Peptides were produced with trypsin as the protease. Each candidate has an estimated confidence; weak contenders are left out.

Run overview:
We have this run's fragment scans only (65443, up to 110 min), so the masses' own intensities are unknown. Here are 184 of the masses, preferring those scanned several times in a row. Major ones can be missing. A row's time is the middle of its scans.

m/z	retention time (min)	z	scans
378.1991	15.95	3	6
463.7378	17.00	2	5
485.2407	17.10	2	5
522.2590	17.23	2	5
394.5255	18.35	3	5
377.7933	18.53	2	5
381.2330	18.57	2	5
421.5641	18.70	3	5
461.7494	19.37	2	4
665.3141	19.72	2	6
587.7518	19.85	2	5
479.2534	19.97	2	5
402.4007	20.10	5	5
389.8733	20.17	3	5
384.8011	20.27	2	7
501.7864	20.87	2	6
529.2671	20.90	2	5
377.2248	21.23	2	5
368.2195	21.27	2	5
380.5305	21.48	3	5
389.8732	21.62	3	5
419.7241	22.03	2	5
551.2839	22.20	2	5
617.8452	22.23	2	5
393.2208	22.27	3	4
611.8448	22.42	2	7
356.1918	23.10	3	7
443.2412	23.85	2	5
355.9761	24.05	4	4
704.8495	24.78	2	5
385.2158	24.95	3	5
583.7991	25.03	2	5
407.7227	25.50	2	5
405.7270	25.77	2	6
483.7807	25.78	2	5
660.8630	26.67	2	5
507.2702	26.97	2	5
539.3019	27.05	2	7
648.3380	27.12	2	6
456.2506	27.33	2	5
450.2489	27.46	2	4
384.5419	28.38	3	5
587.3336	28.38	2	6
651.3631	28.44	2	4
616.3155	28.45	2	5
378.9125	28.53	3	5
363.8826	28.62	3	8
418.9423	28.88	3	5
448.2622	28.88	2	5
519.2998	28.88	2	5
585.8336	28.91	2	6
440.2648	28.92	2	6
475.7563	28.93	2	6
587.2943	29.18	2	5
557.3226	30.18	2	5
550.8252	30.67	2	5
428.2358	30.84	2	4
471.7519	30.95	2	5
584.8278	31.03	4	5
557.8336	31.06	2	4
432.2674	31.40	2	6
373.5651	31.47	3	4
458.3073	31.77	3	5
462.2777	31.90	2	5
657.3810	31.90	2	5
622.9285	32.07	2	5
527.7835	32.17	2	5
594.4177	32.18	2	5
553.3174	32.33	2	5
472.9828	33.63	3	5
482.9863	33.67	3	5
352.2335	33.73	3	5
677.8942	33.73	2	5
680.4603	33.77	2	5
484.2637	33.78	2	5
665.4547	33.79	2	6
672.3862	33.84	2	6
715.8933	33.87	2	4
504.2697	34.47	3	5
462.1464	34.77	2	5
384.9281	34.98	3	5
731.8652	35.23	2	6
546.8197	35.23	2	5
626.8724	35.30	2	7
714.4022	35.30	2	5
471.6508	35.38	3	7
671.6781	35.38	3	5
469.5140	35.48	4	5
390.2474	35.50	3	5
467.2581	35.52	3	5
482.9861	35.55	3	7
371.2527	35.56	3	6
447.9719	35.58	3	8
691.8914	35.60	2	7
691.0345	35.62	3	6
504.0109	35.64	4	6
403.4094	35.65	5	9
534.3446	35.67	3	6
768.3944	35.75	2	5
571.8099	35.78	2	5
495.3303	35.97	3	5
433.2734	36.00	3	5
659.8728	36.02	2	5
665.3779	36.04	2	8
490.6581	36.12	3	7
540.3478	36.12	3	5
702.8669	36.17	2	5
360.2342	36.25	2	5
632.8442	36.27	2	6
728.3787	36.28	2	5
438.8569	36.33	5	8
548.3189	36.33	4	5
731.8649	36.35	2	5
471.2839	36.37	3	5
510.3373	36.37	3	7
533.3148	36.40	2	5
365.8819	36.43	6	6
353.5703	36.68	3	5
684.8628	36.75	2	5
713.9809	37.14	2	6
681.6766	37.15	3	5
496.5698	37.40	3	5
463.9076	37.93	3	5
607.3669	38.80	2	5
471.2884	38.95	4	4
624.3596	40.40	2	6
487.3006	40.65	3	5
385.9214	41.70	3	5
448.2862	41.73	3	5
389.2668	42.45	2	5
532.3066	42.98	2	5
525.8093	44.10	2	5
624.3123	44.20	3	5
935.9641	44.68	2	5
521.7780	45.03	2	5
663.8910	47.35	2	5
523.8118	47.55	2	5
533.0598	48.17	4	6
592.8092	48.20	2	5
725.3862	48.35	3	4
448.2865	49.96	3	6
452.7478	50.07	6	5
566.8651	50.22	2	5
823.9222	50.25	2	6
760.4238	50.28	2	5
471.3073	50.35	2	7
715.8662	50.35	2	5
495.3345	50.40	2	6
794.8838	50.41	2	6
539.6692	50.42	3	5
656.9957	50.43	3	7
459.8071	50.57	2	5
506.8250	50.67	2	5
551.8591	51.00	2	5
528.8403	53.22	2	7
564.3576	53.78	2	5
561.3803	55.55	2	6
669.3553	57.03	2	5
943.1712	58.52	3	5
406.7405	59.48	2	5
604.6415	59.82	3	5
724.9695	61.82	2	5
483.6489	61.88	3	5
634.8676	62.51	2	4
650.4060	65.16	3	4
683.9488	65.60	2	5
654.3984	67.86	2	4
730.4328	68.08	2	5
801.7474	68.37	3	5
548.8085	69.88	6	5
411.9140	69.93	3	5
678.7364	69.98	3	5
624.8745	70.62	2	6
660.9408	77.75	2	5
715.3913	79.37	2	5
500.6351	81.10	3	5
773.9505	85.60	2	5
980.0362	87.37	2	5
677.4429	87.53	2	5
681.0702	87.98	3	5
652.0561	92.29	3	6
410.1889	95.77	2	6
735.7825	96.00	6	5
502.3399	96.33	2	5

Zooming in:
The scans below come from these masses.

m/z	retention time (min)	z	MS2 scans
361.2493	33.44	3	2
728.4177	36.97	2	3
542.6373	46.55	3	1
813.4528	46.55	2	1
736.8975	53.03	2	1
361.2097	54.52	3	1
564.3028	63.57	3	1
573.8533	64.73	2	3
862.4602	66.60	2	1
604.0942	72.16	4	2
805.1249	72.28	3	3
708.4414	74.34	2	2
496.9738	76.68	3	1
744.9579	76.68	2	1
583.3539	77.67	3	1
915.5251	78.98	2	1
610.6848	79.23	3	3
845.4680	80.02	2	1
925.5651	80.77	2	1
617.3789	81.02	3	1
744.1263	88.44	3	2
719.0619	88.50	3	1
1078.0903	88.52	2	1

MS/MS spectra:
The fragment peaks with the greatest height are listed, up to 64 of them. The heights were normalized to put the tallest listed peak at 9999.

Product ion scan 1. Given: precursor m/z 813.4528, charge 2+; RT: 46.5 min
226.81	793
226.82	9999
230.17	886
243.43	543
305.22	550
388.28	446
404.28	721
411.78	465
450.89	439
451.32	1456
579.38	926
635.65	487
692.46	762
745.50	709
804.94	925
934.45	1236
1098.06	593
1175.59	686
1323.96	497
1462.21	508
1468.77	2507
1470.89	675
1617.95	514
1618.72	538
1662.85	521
Matches: {"(tmtpro)-VNDEGDIQK(tmtpro)": 0.75}
Identified fragments:
305.22: tag ion
404.28: b1
451.32: y1
579.38: y2
692.46: y3
804.94: prec-NH3^2
934.45: b6
1175.59: b8

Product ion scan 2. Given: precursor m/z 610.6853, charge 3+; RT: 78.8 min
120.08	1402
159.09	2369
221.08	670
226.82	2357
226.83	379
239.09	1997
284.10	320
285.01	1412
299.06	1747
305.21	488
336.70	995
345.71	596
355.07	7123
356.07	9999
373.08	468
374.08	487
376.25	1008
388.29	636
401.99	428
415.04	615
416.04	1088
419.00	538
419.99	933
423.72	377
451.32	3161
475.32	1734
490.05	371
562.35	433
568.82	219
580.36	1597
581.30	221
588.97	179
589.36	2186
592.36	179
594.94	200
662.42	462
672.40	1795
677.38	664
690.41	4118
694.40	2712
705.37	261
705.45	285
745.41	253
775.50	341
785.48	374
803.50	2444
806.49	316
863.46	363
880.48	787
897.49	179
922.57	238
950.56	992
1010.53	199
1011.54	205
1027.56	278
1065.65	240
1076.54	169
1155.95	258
Matches: {"(tmtpro)-AVNTLFWNEK(tmtpro)": 0.99}
Identified fragments:
120.08: imm(F)
159.09: imm(W)
305.21: tag ion
376.25: b1
451.32: y1
475.32: b2
562.35: y2-H2O
580.36: y2
589.36: b3
662.42: a4
672.40: b4-H2O
677.38: y3-NH3
690.41: b4
694.40: y3
775.50: a5
785.48: b5-H2O
803.50: b5
863.46: y4-NH3
880.48: y4
922.57: a6
950.56: b6
1010.53: y5-NH3
1011.54: y5-NH3 M+1
1027.56: y5

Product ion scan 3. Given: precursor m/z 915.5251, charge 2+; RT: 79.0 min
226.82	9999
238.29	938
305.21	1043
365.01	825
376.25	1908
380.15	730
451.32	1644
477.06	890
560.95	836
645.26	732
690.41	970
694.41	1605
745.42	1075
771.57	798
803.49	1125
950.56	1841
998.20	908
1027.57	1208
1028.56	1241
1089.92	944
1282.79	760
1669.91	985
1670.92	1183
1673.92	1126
The same neutral mass as scan 2, at another charge and at about the same time. The peaks in common include that scan's b1, b4, b5, b6, y1 and y3.
Matches: {"(tmtpro)-AVNTLFWNEK(tmtpro)": 0.99}
Identified fragments:
305.21: tag ion
376.25: b1
451.32: y1
690.41: b4
694.41: y3
803.49: b5
950.56: b6

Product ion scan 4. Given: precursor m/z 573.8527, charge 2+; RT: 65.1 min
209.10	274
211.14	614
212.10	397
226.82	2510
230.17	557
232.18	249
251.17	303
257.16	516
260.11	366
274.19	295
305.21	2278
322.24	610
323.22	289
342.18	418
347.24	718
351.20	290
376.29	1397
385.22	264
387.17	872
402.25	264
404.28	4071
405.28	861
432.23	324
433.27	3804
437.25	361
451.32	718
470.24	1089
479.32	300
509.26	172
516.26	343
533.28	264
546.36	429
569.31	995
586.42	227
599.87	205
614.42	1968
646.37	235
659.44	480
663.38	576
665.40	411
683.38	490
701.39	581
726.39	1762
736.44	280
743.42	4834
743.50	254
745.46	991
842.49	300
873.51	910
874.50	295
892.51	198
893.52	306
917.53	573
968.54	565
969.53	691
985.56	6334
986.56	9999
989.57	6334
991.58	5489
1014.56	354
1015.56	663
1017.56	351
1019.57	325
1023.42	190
Matches: {"(tmtpro)-VPLMQVR": 0.98}
Identified fragments:
257.16: y2-NH3
274.19: y2
305.21: tag ion
342.18: internal PLM
376.29: a1
385.22: y3-NH3
402.25: y3
404.28: b1
470.24: internal PLMQ
516.26: y4-NH3
533.28: y4
569.31: internal PLMQV
586.42: a3
614.42: b3
646.37: y5
726.39: y6-NH3
743.42: y6
745.46: b4
873.51: b5

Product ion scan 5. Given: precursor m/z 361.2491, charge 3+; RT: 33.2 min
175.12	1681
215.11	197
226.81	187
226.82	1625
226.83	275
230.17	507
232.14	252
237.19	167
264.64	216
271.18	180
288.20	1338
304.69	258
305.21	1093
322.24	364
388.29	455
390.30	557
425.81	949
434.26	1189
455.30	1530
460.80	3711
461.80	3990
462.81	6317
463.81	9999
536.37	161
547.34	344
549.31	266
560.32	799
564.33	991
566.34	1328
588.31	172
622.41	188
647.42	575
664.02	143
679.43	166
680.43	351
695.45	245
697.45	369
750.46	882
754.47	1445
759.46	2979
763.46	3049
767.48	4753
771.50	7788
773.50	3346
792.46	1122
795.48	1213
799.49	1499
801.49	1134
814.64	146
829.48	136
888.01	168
Matches: no confident match

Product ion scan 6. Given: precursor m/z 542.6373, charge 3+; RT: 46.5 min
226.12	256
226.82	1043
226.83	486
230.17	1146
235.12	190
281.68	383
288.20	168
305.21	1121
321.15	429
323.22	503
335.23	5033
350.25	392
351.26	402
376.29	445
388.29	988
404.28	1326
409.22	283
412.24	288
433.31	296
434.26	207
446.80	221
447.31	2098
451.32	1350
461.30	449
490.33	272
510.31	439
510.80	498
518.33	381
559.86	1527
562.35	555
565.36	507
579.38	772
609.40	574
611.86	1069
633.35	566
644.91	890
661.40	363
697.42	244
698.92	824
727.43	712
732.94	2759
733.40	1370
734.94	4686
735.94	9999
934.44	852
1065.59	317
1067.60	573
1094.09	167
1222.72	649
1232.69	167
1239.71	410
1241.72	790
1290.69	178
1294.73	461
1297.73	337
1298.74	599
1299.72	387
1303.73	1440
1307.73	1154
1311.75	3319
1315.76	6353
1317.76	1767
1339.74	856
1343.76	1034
Matches: {"(tmtpro)-VNDEGDIQK(tmtpro)": 0.85}
Identified fragments:
281.68: y2-NH3^2
305.21: tag ion
376.29: a1
404.28: b1
433.31: y1-H2O
451.32: y1
490.33: a2
518.33: b2
562.35: y2-NH3
579.38: y2
633.35: b3
934.44: b6

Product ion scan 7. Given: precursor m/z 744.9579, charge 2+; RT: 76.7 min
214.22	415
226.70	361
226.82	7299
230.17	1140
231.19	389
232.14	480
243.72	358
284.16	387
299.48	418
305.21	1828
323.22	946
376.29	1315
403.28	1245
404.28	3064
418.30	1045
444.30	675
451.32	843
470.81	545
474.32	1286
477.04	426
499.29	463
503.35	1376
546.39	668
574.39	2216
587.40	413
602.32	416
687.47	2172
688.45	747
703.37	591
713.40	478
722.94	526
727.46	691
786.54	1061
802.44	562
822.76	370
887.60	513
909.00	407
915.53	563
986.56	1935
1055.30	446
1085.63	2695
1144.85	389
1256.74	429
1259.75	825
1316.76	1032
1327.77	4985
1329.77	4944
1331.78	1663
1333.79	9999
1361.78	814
Matches: {"(tmtpro)-VVAIVTAVQER": 0.99}
Identified fragments:
305.21: tag ion
376.29: a1
404.28: b1
503.35: b2
546.39: a3
574.39: b3
602.32: y5
687.47: b4
703.37: y6
786.54: b5
802.44: y7
887.60: b6
915.53: y8
986.56: y9
1085.63: y10

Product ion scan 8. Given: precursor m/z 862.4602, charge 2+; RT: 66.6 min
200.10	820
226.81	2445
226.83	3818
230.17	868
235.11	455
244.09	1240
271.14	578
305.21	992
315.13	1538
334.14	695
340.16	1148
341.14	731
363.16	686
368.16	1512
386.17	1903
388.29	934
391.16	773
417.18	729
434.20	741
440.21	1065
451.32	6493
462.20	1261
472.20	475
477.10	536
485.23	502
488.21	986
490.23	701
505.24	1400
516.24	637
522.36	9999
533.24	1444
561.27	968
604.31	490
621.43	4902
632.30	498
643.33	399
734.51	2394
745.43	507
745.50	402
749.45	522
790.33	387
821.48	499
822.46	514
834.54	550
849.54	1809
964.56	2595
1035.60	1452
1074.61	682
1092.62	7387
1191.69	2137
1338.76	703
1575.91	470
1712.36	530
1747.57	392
Matches: {"AAGADFVGADDLVAK(tmtpro)": 0.99}
Identified fragments:
200.10: b3
244.09: internal GAD
271.14: b4
305.21: tag ion
315.13: internal AGAD
368.16: b5-H2O
386.17: b5
391.16: internal GADF
451.32: y1
505.24: a6
522.36: y2
533.24: b6
604.31: a7
621.43: y3
632.30: b7
734.51: y4
849.54: y5
964.56: y6
1035.60: y7
1074.61: y8-H2O
1092.62: y8
1191.69: y9
1338.76: y10

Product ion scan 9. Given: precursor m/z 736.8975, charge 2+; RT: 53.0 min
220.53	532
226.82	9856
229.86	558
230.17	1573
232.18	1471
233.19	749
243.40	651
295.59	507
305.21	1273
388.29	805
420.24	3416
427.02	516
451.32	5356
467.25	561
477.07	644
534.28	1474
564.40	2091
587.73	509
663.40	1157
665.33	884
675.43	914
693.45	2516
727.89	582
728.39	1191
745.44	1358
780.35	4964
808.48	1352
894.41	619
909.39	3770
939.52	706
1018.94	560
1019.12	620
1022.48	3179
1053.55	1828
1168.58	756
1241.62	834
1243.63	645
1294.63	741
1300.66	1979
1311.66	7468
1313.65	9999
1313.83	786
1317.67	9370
Matches: {"(tmtpro)-DNMDELK(tmtpro)": 0.99}
Identified fragments:
305.21: tag ion
420.24: b1
451.32: y1
534.28: b2
564.40: y2
665.33: b3
675.43: y3-H2O
693.45: y3
727.89: prec-H2O^2
728.39: prec-NH3^2
780.35: b4
808.48: y4
909.39: b5
939.52: y5
1022.48: b6
1053.55: y6

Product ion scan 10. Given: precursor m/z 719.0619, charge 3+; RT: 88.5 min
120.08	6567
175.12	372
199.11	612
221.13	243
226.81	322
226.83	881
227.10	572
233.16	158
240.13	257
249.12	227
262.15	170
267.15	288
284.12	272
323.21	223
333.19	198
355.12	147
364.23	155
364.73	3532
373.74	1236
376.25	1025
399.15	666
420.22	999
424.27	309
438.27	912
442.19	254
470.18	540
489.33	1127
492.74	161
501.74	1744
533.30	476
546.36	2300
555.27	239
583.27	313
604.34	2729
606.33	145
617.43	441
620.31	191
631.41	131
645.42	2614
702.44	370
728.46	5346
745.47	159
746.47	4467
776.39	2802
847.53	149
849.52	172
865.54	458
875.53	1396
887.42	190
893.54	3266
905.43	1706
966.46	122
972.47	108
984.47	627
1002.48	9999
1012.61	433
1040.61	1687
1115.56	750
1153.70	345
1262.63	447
Matches: {"(tmtpro)-ALGVTFFLPEGDAISASR": 0.99}
Identified fragments:
120.08: imm(F)
175.12: y1
199.11: internal PE-CO
221.13: internal TF-CO
227.10: internal PE
249.12: internal TF
262.15: y2
284.12: internal PEG
333.19: y3
376.25: b1
399.15: internal PEGD
420.22: y4
470.18: internal PEGDA
489.33: b2
492.74: y10-H2O^2
501.74: y10^2
533.30: y5
546.36: b3
583.27: internal PEGDAI
604.34: y6
617.43: a4
645.42: b4
728.46: b5-H2O
746.47: b5
776.39: y8
865.54: a6
875.53: b6-H2O
887.42: y9-H2O
893.54: b6
905.43: y9
984.47: y10-H2O
1002.48: y10
1012.61: a7
1040.61: b7
1115.56: y11
1153.70: b8
1262.63: y12

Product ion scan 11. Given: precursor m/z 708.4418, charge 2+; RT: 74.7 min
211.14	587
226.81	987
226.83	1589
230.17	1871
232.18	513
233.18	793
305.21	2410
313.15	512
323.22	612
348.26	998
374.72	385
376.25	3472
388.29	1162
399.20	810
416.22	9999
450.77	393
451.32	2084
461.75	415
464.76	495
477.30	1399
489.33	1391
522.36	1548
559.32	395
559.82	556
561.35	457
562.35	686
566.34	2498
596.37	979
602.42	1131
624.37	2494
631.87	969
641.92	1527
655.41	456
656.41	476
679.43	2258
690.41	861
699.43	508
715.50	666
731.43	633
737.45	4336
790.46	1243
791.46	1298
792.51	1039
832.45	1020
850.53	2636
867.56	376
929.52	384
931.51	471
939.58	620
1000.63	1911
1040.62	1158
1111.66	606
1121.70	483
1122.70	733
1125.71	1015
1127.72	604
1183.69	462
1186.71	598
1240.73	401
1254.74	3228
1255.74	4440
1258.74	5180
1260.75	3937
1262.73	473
Matches: {"(tmtpro)-ATFLLK(tmtpro)D": 0.99}
Identified fragments:
305.21: tag ion
348.26: a1
376.25: b1
477.30: b2
566.34: y2
596.37: a3
624.37: b3
641.92: b6^2
679.43: y3
699.43: prec-H2O^2
737.45: b4
792.51: y4
850.53: b5
939.58: y5
1040.62: y6

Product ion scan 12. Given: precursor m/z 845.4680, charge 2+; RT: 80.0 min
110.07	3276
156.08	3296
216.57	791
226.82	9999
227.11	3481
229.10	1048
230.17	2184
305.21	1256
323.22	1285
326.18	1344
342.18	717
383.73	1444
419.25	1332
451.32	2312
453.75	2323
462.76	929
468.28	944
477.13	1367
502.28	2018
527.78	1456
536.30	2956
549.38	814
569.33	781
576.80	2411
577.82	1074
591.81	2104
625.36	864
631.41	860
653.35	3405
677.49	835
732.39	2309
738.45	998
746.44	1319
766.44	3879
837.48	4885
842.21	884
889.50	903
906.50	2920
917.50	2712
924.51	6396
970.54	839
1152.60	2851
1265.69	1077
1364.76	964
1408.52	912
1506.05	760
Matches: {"(tmtpro)-ANYLASPMLVVAH": 0.98}
Identified fragments:
110.07: imm(H)
156.08: y1
227.11: y2
229.10: internal PM
305.21: tag ion
326.18: y3
342.18: internal PML
453.75: y9-H2O^2
462.76: y9^2
591.81: y11-H2O^2
625.36: a3
653.35: b3
738.45: a4
766.44: b4
837.48: b5
906.50: b6-H2O
924.51: b6
1152.60: b8
1265.69: b9
1364.76: b10

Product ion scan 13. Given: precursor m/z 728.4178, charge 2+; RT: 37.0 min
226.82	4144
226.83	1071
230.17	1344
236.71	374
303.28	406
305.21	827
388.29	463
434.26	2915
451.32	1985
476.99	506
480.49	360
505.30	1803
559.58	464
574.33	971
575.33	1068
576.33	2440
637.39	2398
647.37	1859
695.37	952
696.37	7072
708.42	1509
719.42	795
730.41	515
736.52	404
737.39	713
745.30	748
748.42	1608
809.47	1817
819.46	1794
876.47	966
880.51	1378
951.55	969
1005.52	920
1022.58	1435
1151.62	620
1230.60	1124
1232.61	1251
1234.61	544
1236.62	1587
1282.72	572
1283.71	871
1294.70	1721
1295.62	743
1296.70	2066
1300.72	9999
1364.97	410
Matches: {"(tmtpro)-EAAATAGEK(tmtpro)": 0.99}
Identified fragments:
305.21: tag ion
434.26: b1
451.32: y1
505.30: b2
576.33: b3
637.39: y3
647.37: b4
708.42: y4
719.42: prec-H2O^2
730.41: b5-H2O
748.42: b5
809.47: y5
819.46: b6
876.47: b7
880.51: y6
951.55: y7
1005.52: b8
1022.58: y8

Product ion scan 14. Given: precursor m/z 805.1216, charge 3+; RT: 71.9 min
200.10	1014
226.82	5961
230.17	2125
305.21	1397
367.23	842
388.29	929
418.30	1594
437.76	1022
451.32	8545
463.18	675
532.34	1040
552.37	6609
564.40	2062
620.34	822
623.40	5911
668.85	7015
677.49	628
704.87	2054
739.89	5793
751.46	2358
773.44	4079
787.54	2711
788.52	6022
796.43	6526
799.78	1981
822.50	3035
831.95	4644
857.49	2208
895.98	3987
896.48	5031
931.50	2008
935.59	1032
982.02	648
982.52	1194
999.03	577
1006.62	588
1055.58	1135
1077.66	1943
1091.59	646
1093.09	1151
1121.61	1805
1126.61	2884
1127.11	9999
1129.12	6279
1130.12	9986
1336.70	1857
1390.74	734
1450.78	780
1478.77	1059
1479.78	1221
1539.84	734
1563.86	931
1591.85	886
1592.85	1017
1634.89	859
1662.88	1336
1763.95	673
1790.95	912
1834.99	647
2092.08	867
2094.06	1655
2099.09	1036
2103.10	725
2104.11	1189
Matches: {"(tmtpro)-LNWRPYSDAALAQATK(tmtpro)": 0.99}
Identified fragments:
200.10: internal AQ
305.21: tag ion
367.23: y4-H2O^2
418.30: b1
437.76: b4^2
451.32: y1
463.18: internal PYSD
532.34: b2
552.37: y2
623.40: y3
668.85: b8^2
739.89: b10^2
751.46: y4
796.43: b11^2
822.50: y5
831.95: b12^2
857.49: b4-NH3
895.98: b13^2
896.48: b13^2 M+1
931.50: b14^2
935.59: y6
982.02: b15^2
982.52: b15^2 M+1
1006.62: y7
1077.66: y8
1336.70: b8
1450.78: a10
1478.77: b10
1479.78: b10 M+1
1539.84: y12
1563.86: a11
1591.85: b11
1592.85: b11 M+1
1634.89: a12
1662.88: b12
1790.95: b13

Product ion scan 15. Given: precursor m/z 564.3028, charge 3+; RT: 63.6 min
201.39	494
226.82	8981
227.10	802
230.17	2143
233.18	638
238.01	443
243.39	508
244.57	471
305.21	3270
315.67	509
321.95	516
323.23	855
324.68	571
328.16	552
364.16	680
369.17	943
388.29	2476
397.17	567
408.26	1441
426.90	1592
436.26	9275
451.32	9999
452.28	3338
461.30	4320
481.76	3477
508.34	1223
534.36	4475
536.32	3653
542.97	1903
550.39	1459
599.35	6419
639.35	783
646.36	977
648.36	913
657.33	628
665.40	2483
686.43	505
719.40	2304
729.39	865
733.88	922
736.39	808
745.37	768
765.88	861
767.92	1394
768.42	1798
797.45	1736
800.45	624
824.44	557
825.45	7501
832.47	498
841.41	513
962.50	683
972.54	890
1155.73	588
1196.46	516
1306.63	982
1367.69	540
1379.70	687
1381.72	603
Matches: {"(tmtpro)-FFPEHM(ox)MK(tmtpro)": 0.55, "(tmtpro)-FFPEHMM(ox)K(tmtpro)": 0.40}
Same sequence; the site is what is uncertain.
Identified fragments (top candidate):
305.21: tag ion
364.16: internal PEH
451.32: y1
452.28: b1
481.76: b5^2
542.97: prec-CH4SO^3
599.35: b2
665.40: y3-CH4SO
729.39: y3
797.45: a4
825.45: b4
962.50: b5

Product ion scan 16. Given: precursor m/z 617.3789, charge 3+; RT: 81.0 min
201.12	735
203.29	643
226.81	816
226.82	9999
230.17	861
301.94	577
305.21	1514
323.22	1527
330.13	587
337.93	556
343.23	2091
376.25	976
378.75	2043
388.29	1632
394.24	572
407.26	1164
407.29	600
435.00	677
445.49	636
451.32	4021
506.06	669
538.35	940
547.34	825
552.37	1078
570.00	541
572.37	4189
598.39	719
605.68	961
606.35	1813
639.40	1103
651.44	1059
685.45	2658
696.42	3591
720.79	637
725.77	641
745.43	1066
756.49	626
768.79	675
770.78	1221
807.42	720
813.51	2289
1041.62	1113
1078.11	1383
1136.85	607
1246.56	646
Matches: {"(tmtpro)-APVLAGLDIGSTK(tmtpro)": 0.99}
Identified fragments:
305.21: tag ion
376.25: b1
451.32: y1
552.37: y2
572.37: b3
639.40: y3
685.45: b4
696.42: y4
756.49: b5
813.51: b6
1041.62: b8

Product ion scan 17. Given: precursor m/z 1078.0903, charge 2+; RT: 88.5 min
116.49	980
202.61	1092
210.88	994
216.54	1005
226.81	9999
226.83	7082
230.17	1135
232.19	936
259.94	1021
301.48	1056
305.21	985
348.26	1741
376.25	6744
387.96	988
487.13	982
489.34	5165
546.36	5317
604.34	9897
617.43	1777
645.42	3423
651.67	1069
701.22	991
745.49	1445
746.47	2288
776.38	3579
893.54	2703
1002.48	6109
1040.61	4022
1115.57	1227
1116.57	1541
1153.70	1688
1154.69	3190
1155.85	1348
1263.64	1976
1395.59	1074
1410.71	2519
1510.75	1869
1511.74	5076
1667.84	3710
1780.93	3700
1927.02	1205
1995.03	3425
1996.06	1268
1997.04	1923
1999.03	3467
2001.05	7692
Same neutral mass as scan 10, at another charge and at about the same time. The peaks in common include scan 10's b5, b6, b7, b8, y6, y8, y10 and y11.
Matches: {"(tmtpro)-ALGVTFFLPEGDAISASR": 0.99}
Identified fragments:
305.21: tag ion
348.26: a1
376.25: b1
489.34: b2
546.36: b3
604.34: y6
617.43: a4
645.42: b4
746.47: b5
776.38: y8
893.54: b6
1002.48: y10
1040.61: b7
1115.57: y11
1116.57: y11 M+1
1153.70: b8
1510.75: y14

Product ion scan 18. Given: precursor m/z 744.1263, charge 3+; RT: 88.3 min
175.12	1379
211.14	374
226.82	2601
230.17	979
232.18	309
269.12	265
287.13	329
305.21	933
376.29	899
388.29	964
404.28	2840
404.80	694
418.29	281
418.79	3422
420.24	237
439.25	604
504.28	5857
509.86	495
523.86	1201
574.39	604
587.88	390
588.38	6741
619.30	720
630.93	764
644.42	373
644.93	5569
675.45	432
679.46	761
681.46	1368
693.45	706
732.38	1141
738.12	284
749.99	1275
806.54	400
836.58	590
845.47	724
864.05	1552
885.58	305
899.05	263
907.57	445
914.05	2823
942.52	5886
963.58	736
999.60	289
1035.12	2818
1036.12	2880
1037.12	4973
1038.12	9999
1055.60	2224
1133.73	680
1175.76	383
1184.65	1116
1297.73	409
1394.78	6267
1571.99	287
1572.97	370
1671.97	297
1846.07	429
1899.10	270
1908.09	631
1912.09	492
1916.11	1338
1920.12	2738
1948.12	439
Matches: {"(tmtpro)-VK(tmtpro)PLELPLLDSLER": 0.99}
Identified fragments:
175.12: y1
211.14: internal PL
287.13: y2-NH3
305.21: tag ion
376.29: a1
404.28: b1
418.79: b2^2
439.25: internal PLLD
504.28: y4
523.86: b4^2
588.38: b5^2
619.30: y5
644.93: b6^2
693.45: b7^2
732.38: y6
738.12: prec-H2O^3
749.99: b8^2
806.54: b9^2
836.58: b2
845.47: y7
864.05: b10^2
899.05: b11-NH3^2
907.57: b11^2
914.05: y13^2
942.52: y8
1055.60: y9
1175.76: b5
1184.65: y10
1297.73: y11
1394.78: y12

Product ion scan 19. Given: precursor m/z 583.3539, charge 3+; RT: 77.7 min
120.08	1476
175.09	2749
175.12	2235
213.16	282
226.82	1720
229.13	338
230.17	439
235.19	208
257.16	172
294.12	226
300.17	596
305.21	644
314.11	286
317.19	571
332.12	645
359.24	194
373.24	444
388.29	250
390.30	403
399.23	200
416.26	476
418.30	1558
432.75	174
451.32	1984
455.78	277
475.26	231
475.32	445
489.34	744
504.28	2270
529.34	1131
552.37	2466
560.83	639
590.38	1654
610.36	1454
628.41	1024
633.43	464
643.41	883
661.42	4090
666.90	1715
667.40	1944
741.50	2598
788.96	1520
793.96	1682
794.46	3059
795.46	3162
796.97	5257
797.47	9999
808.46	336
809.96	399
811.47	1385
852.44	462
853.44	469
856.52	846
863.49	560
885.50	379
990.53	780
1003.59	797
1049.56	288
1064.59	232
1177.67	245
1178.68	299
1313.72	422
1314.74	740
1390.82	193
Matches: {"(tmtpro)-IGNRFDLVLVAAR": 0.99}
Identified fragments:
120.08: imm(F)
175.12: y1
229.13: y2-NH3
300.17: y3-NH3
305.21: tag ion
317.19: y3
373.24: b4^2
390.30: a1
399.23: y4-NH3
416.26: y4
418.30: b1
475.26: internal FDLV
475.32: b2
504.28: b6^2
529.34: y5
560.83: b7^2
610.36: b8^2
628.41: y6
666.90: b9^2
667.40: b9^2 M+1
741.50: y7
856.52: y8
990.53: b6-NH3
1003.59: y9
1313.72: y12-NH3

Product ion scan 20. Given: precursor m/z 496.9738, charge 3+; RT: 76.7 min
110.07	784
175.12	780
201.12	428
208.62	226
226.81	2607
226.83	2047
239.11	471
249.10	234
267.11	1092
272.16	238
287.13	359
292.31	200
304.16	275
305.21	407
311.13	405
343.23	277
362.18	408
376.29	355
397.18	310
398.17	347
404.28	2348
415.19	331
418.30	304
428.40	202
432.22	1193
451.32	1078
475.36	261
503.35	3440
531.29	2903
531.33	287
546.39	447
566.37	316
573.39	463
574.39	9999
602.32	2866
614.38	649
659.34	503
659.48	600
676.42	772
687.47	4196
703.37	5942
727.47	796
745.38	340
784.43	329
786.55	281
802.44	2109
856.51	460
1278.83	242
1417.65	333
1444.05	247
Same neutral mass as scan 7, in a different charge state and at about the same time. Shared peaks include scan 7's b1, b2, b3, b4, b5, y5, y6 and y7.
Matches: {"(tmtpro)-VVAIVTAVQER": 0.99}
Identified fragments:
175.12: y1
201.12: internal VT
272.16: internal VTA
287.13: y2-NH3
304.16: y2
305.21: tag ion
376.29: a1
404.28: b1
415.19: y3-NH3
432.22: y3
475.36: a2
503.35: b2
531.29: y4
546.39: a3
574.39: b3
602.32: y5
659.48: a4
687.47: b4
703.37: y6
784.43: y7-H2O
786.55: b5
802.44: y7

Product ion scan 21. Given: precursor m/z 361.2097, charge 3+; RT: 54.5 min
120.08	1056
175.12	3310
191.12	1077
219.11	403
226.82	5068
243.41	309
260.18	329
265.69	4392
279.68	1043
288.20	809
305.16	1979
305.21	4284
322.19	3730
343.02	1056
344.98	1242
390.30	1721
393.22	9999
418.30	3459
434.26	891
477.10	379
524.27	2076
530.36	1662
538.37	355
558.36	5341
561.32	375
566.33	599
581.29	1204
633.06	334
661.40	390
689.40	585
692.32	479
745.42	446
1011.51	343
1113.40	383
Matches: unknown

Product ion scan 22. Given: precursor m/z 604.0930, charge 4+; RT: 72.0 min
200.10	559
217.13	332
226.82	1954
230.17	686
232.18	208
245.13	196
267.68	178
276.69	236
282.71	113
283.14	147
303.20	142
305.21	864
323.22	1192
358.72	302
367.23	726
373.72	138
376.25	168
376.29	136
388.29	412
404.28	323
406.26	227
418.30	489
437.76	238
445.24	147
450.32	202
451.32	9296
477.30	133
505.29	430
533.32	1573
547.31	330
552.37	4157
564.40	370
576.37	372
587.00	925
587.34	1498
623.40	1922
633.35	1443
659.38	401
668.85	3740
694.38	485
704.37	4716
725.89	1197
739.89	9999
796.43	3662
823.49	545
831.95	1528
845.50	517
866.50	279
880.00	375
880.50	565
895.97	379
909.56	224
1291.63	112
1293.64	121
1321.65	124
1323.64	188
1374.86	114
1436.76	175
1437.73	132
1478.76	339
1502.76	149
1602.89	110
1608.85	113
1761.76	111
Same neutral mass as scan 14, in a different charge state and at about the same time. Shared peaks include that scan's b10, b10^2, b11^2, b12^2, b13^2, y1, y2 and y3.
Matches: {"(tmtpro)-LNWRPYSDAALAQATK(tmtpro)": 0.99}
Identified fragments:
200.10: internal AQ
267.68: y2-H2O^2
276.69: y2^2
303.20: y3-H2O^2
305.21: tag ion
367.23: y4-H2O^2
418.30: b1
437.76: b4^2
451.32: y1
552.37: y2
623.40: y3
668.85: b8^2
704.37: b9^2
739.89: b10^2
796.43: b11^2
831.95: b12^2
895.97: b13^2
1478.76: b10

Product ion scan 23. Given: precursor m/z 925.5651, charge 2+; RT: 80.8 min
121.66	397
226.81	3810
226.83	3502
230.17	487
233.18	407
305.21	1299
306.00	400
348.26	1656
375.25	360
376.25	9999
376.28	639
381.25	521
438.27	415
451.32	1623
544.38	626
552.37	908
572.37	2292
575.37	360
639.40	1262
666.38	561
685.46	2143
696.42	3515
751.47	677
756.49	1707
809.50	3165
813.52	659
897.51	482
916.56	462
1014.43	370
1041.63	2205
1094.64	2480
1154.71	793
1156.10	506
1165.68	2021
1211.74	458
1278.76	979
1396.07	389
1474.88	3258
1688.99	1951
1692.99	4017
The same neutral mass as scan 16, in a different charge state and at about the same time. Recurring here: scan 16's b4, b5, b6, b8, y1, y2, y3 and y4.
Matches: {"(tmtpro)-APVLAGLDIGSTK(tmtpro)": 0.99}
Identified fragments:
305.21: tag ion
348.26: a1
376.25: b1
381.25: internal PVLA
438.27: internal PVLAG
451.32: y1
544.38: a3
552.37: y2
572.37: b3
639.40: y3
685.46: b4
696.42: y4
756.49: b5
809.50: y5
813.52: b6
916.56: prec-H2O^2
1041.63: b8
1094.64: y8
1154.71: b9
1165.68: y9
1211.74: b10
1278.76: y10
1474.88: y12

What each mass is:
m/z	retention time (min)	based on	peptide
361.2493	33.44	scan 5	no label
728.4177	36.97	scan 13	(tmtpro)-EAAATAGEK(tmtpro)
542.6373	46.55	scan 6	(tmtpro)-VNDEGDIQK(tmtpro)
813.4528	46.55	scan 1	(tmtpro)-VNDEGDIQK(tmtpro) (uncertain)
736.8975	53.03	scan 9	(tmtpro)-DNMDELK(tmtpro)
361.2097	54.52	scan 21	no label
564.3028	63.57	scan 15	(tmtpro)-FFPEHM(ox)MK(tmtpro) (site uncertain)
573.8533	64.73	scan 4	(tmtpro)-VPLMQVR
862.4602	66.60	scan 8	AAGADFVGADDLVAK(tmtpro)
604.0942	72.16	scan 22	(tmtpro)-LNWRPYSDAALAQATK(tmtpro)
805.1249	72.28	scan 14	(tmtpro)-LNWRPYSDAALAQATK(tmtpro)
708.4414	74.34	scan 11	(tmtpro)-ATFLLK(tmtpro)D
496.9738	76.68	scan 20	(tmtpro)-VVAIVTAVQER
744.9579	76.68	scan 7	(tmtpro)-VVAIVTAVQER
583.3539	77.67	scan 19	(tmtpro)-IGNRFDLVLVAAR
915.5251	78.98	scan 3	(tmtpro)-AVNTLFWNEK(tmtpro)
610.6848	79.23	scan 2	(tmtpro)-AVNTLFWNEK(tmtpro)
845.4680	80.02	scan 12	(tmtpro)-ANYLASPMLVVAH
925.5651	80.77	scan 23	(tmtpro)-APVLAGLDIGSTK(tmtpro)
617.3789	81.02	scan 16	(tmtpro)-APVLAGLDIGSTK(tmtpro)
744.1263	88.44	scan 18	(tmtpro)-VK(tmtpro)PLELPLLDSLER
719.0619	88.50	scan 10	(tmtpro)-ALGVTFFLPEGDAISASR
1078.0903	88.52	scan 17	(tmtpro)-ALGVTFFLPEGDAISASR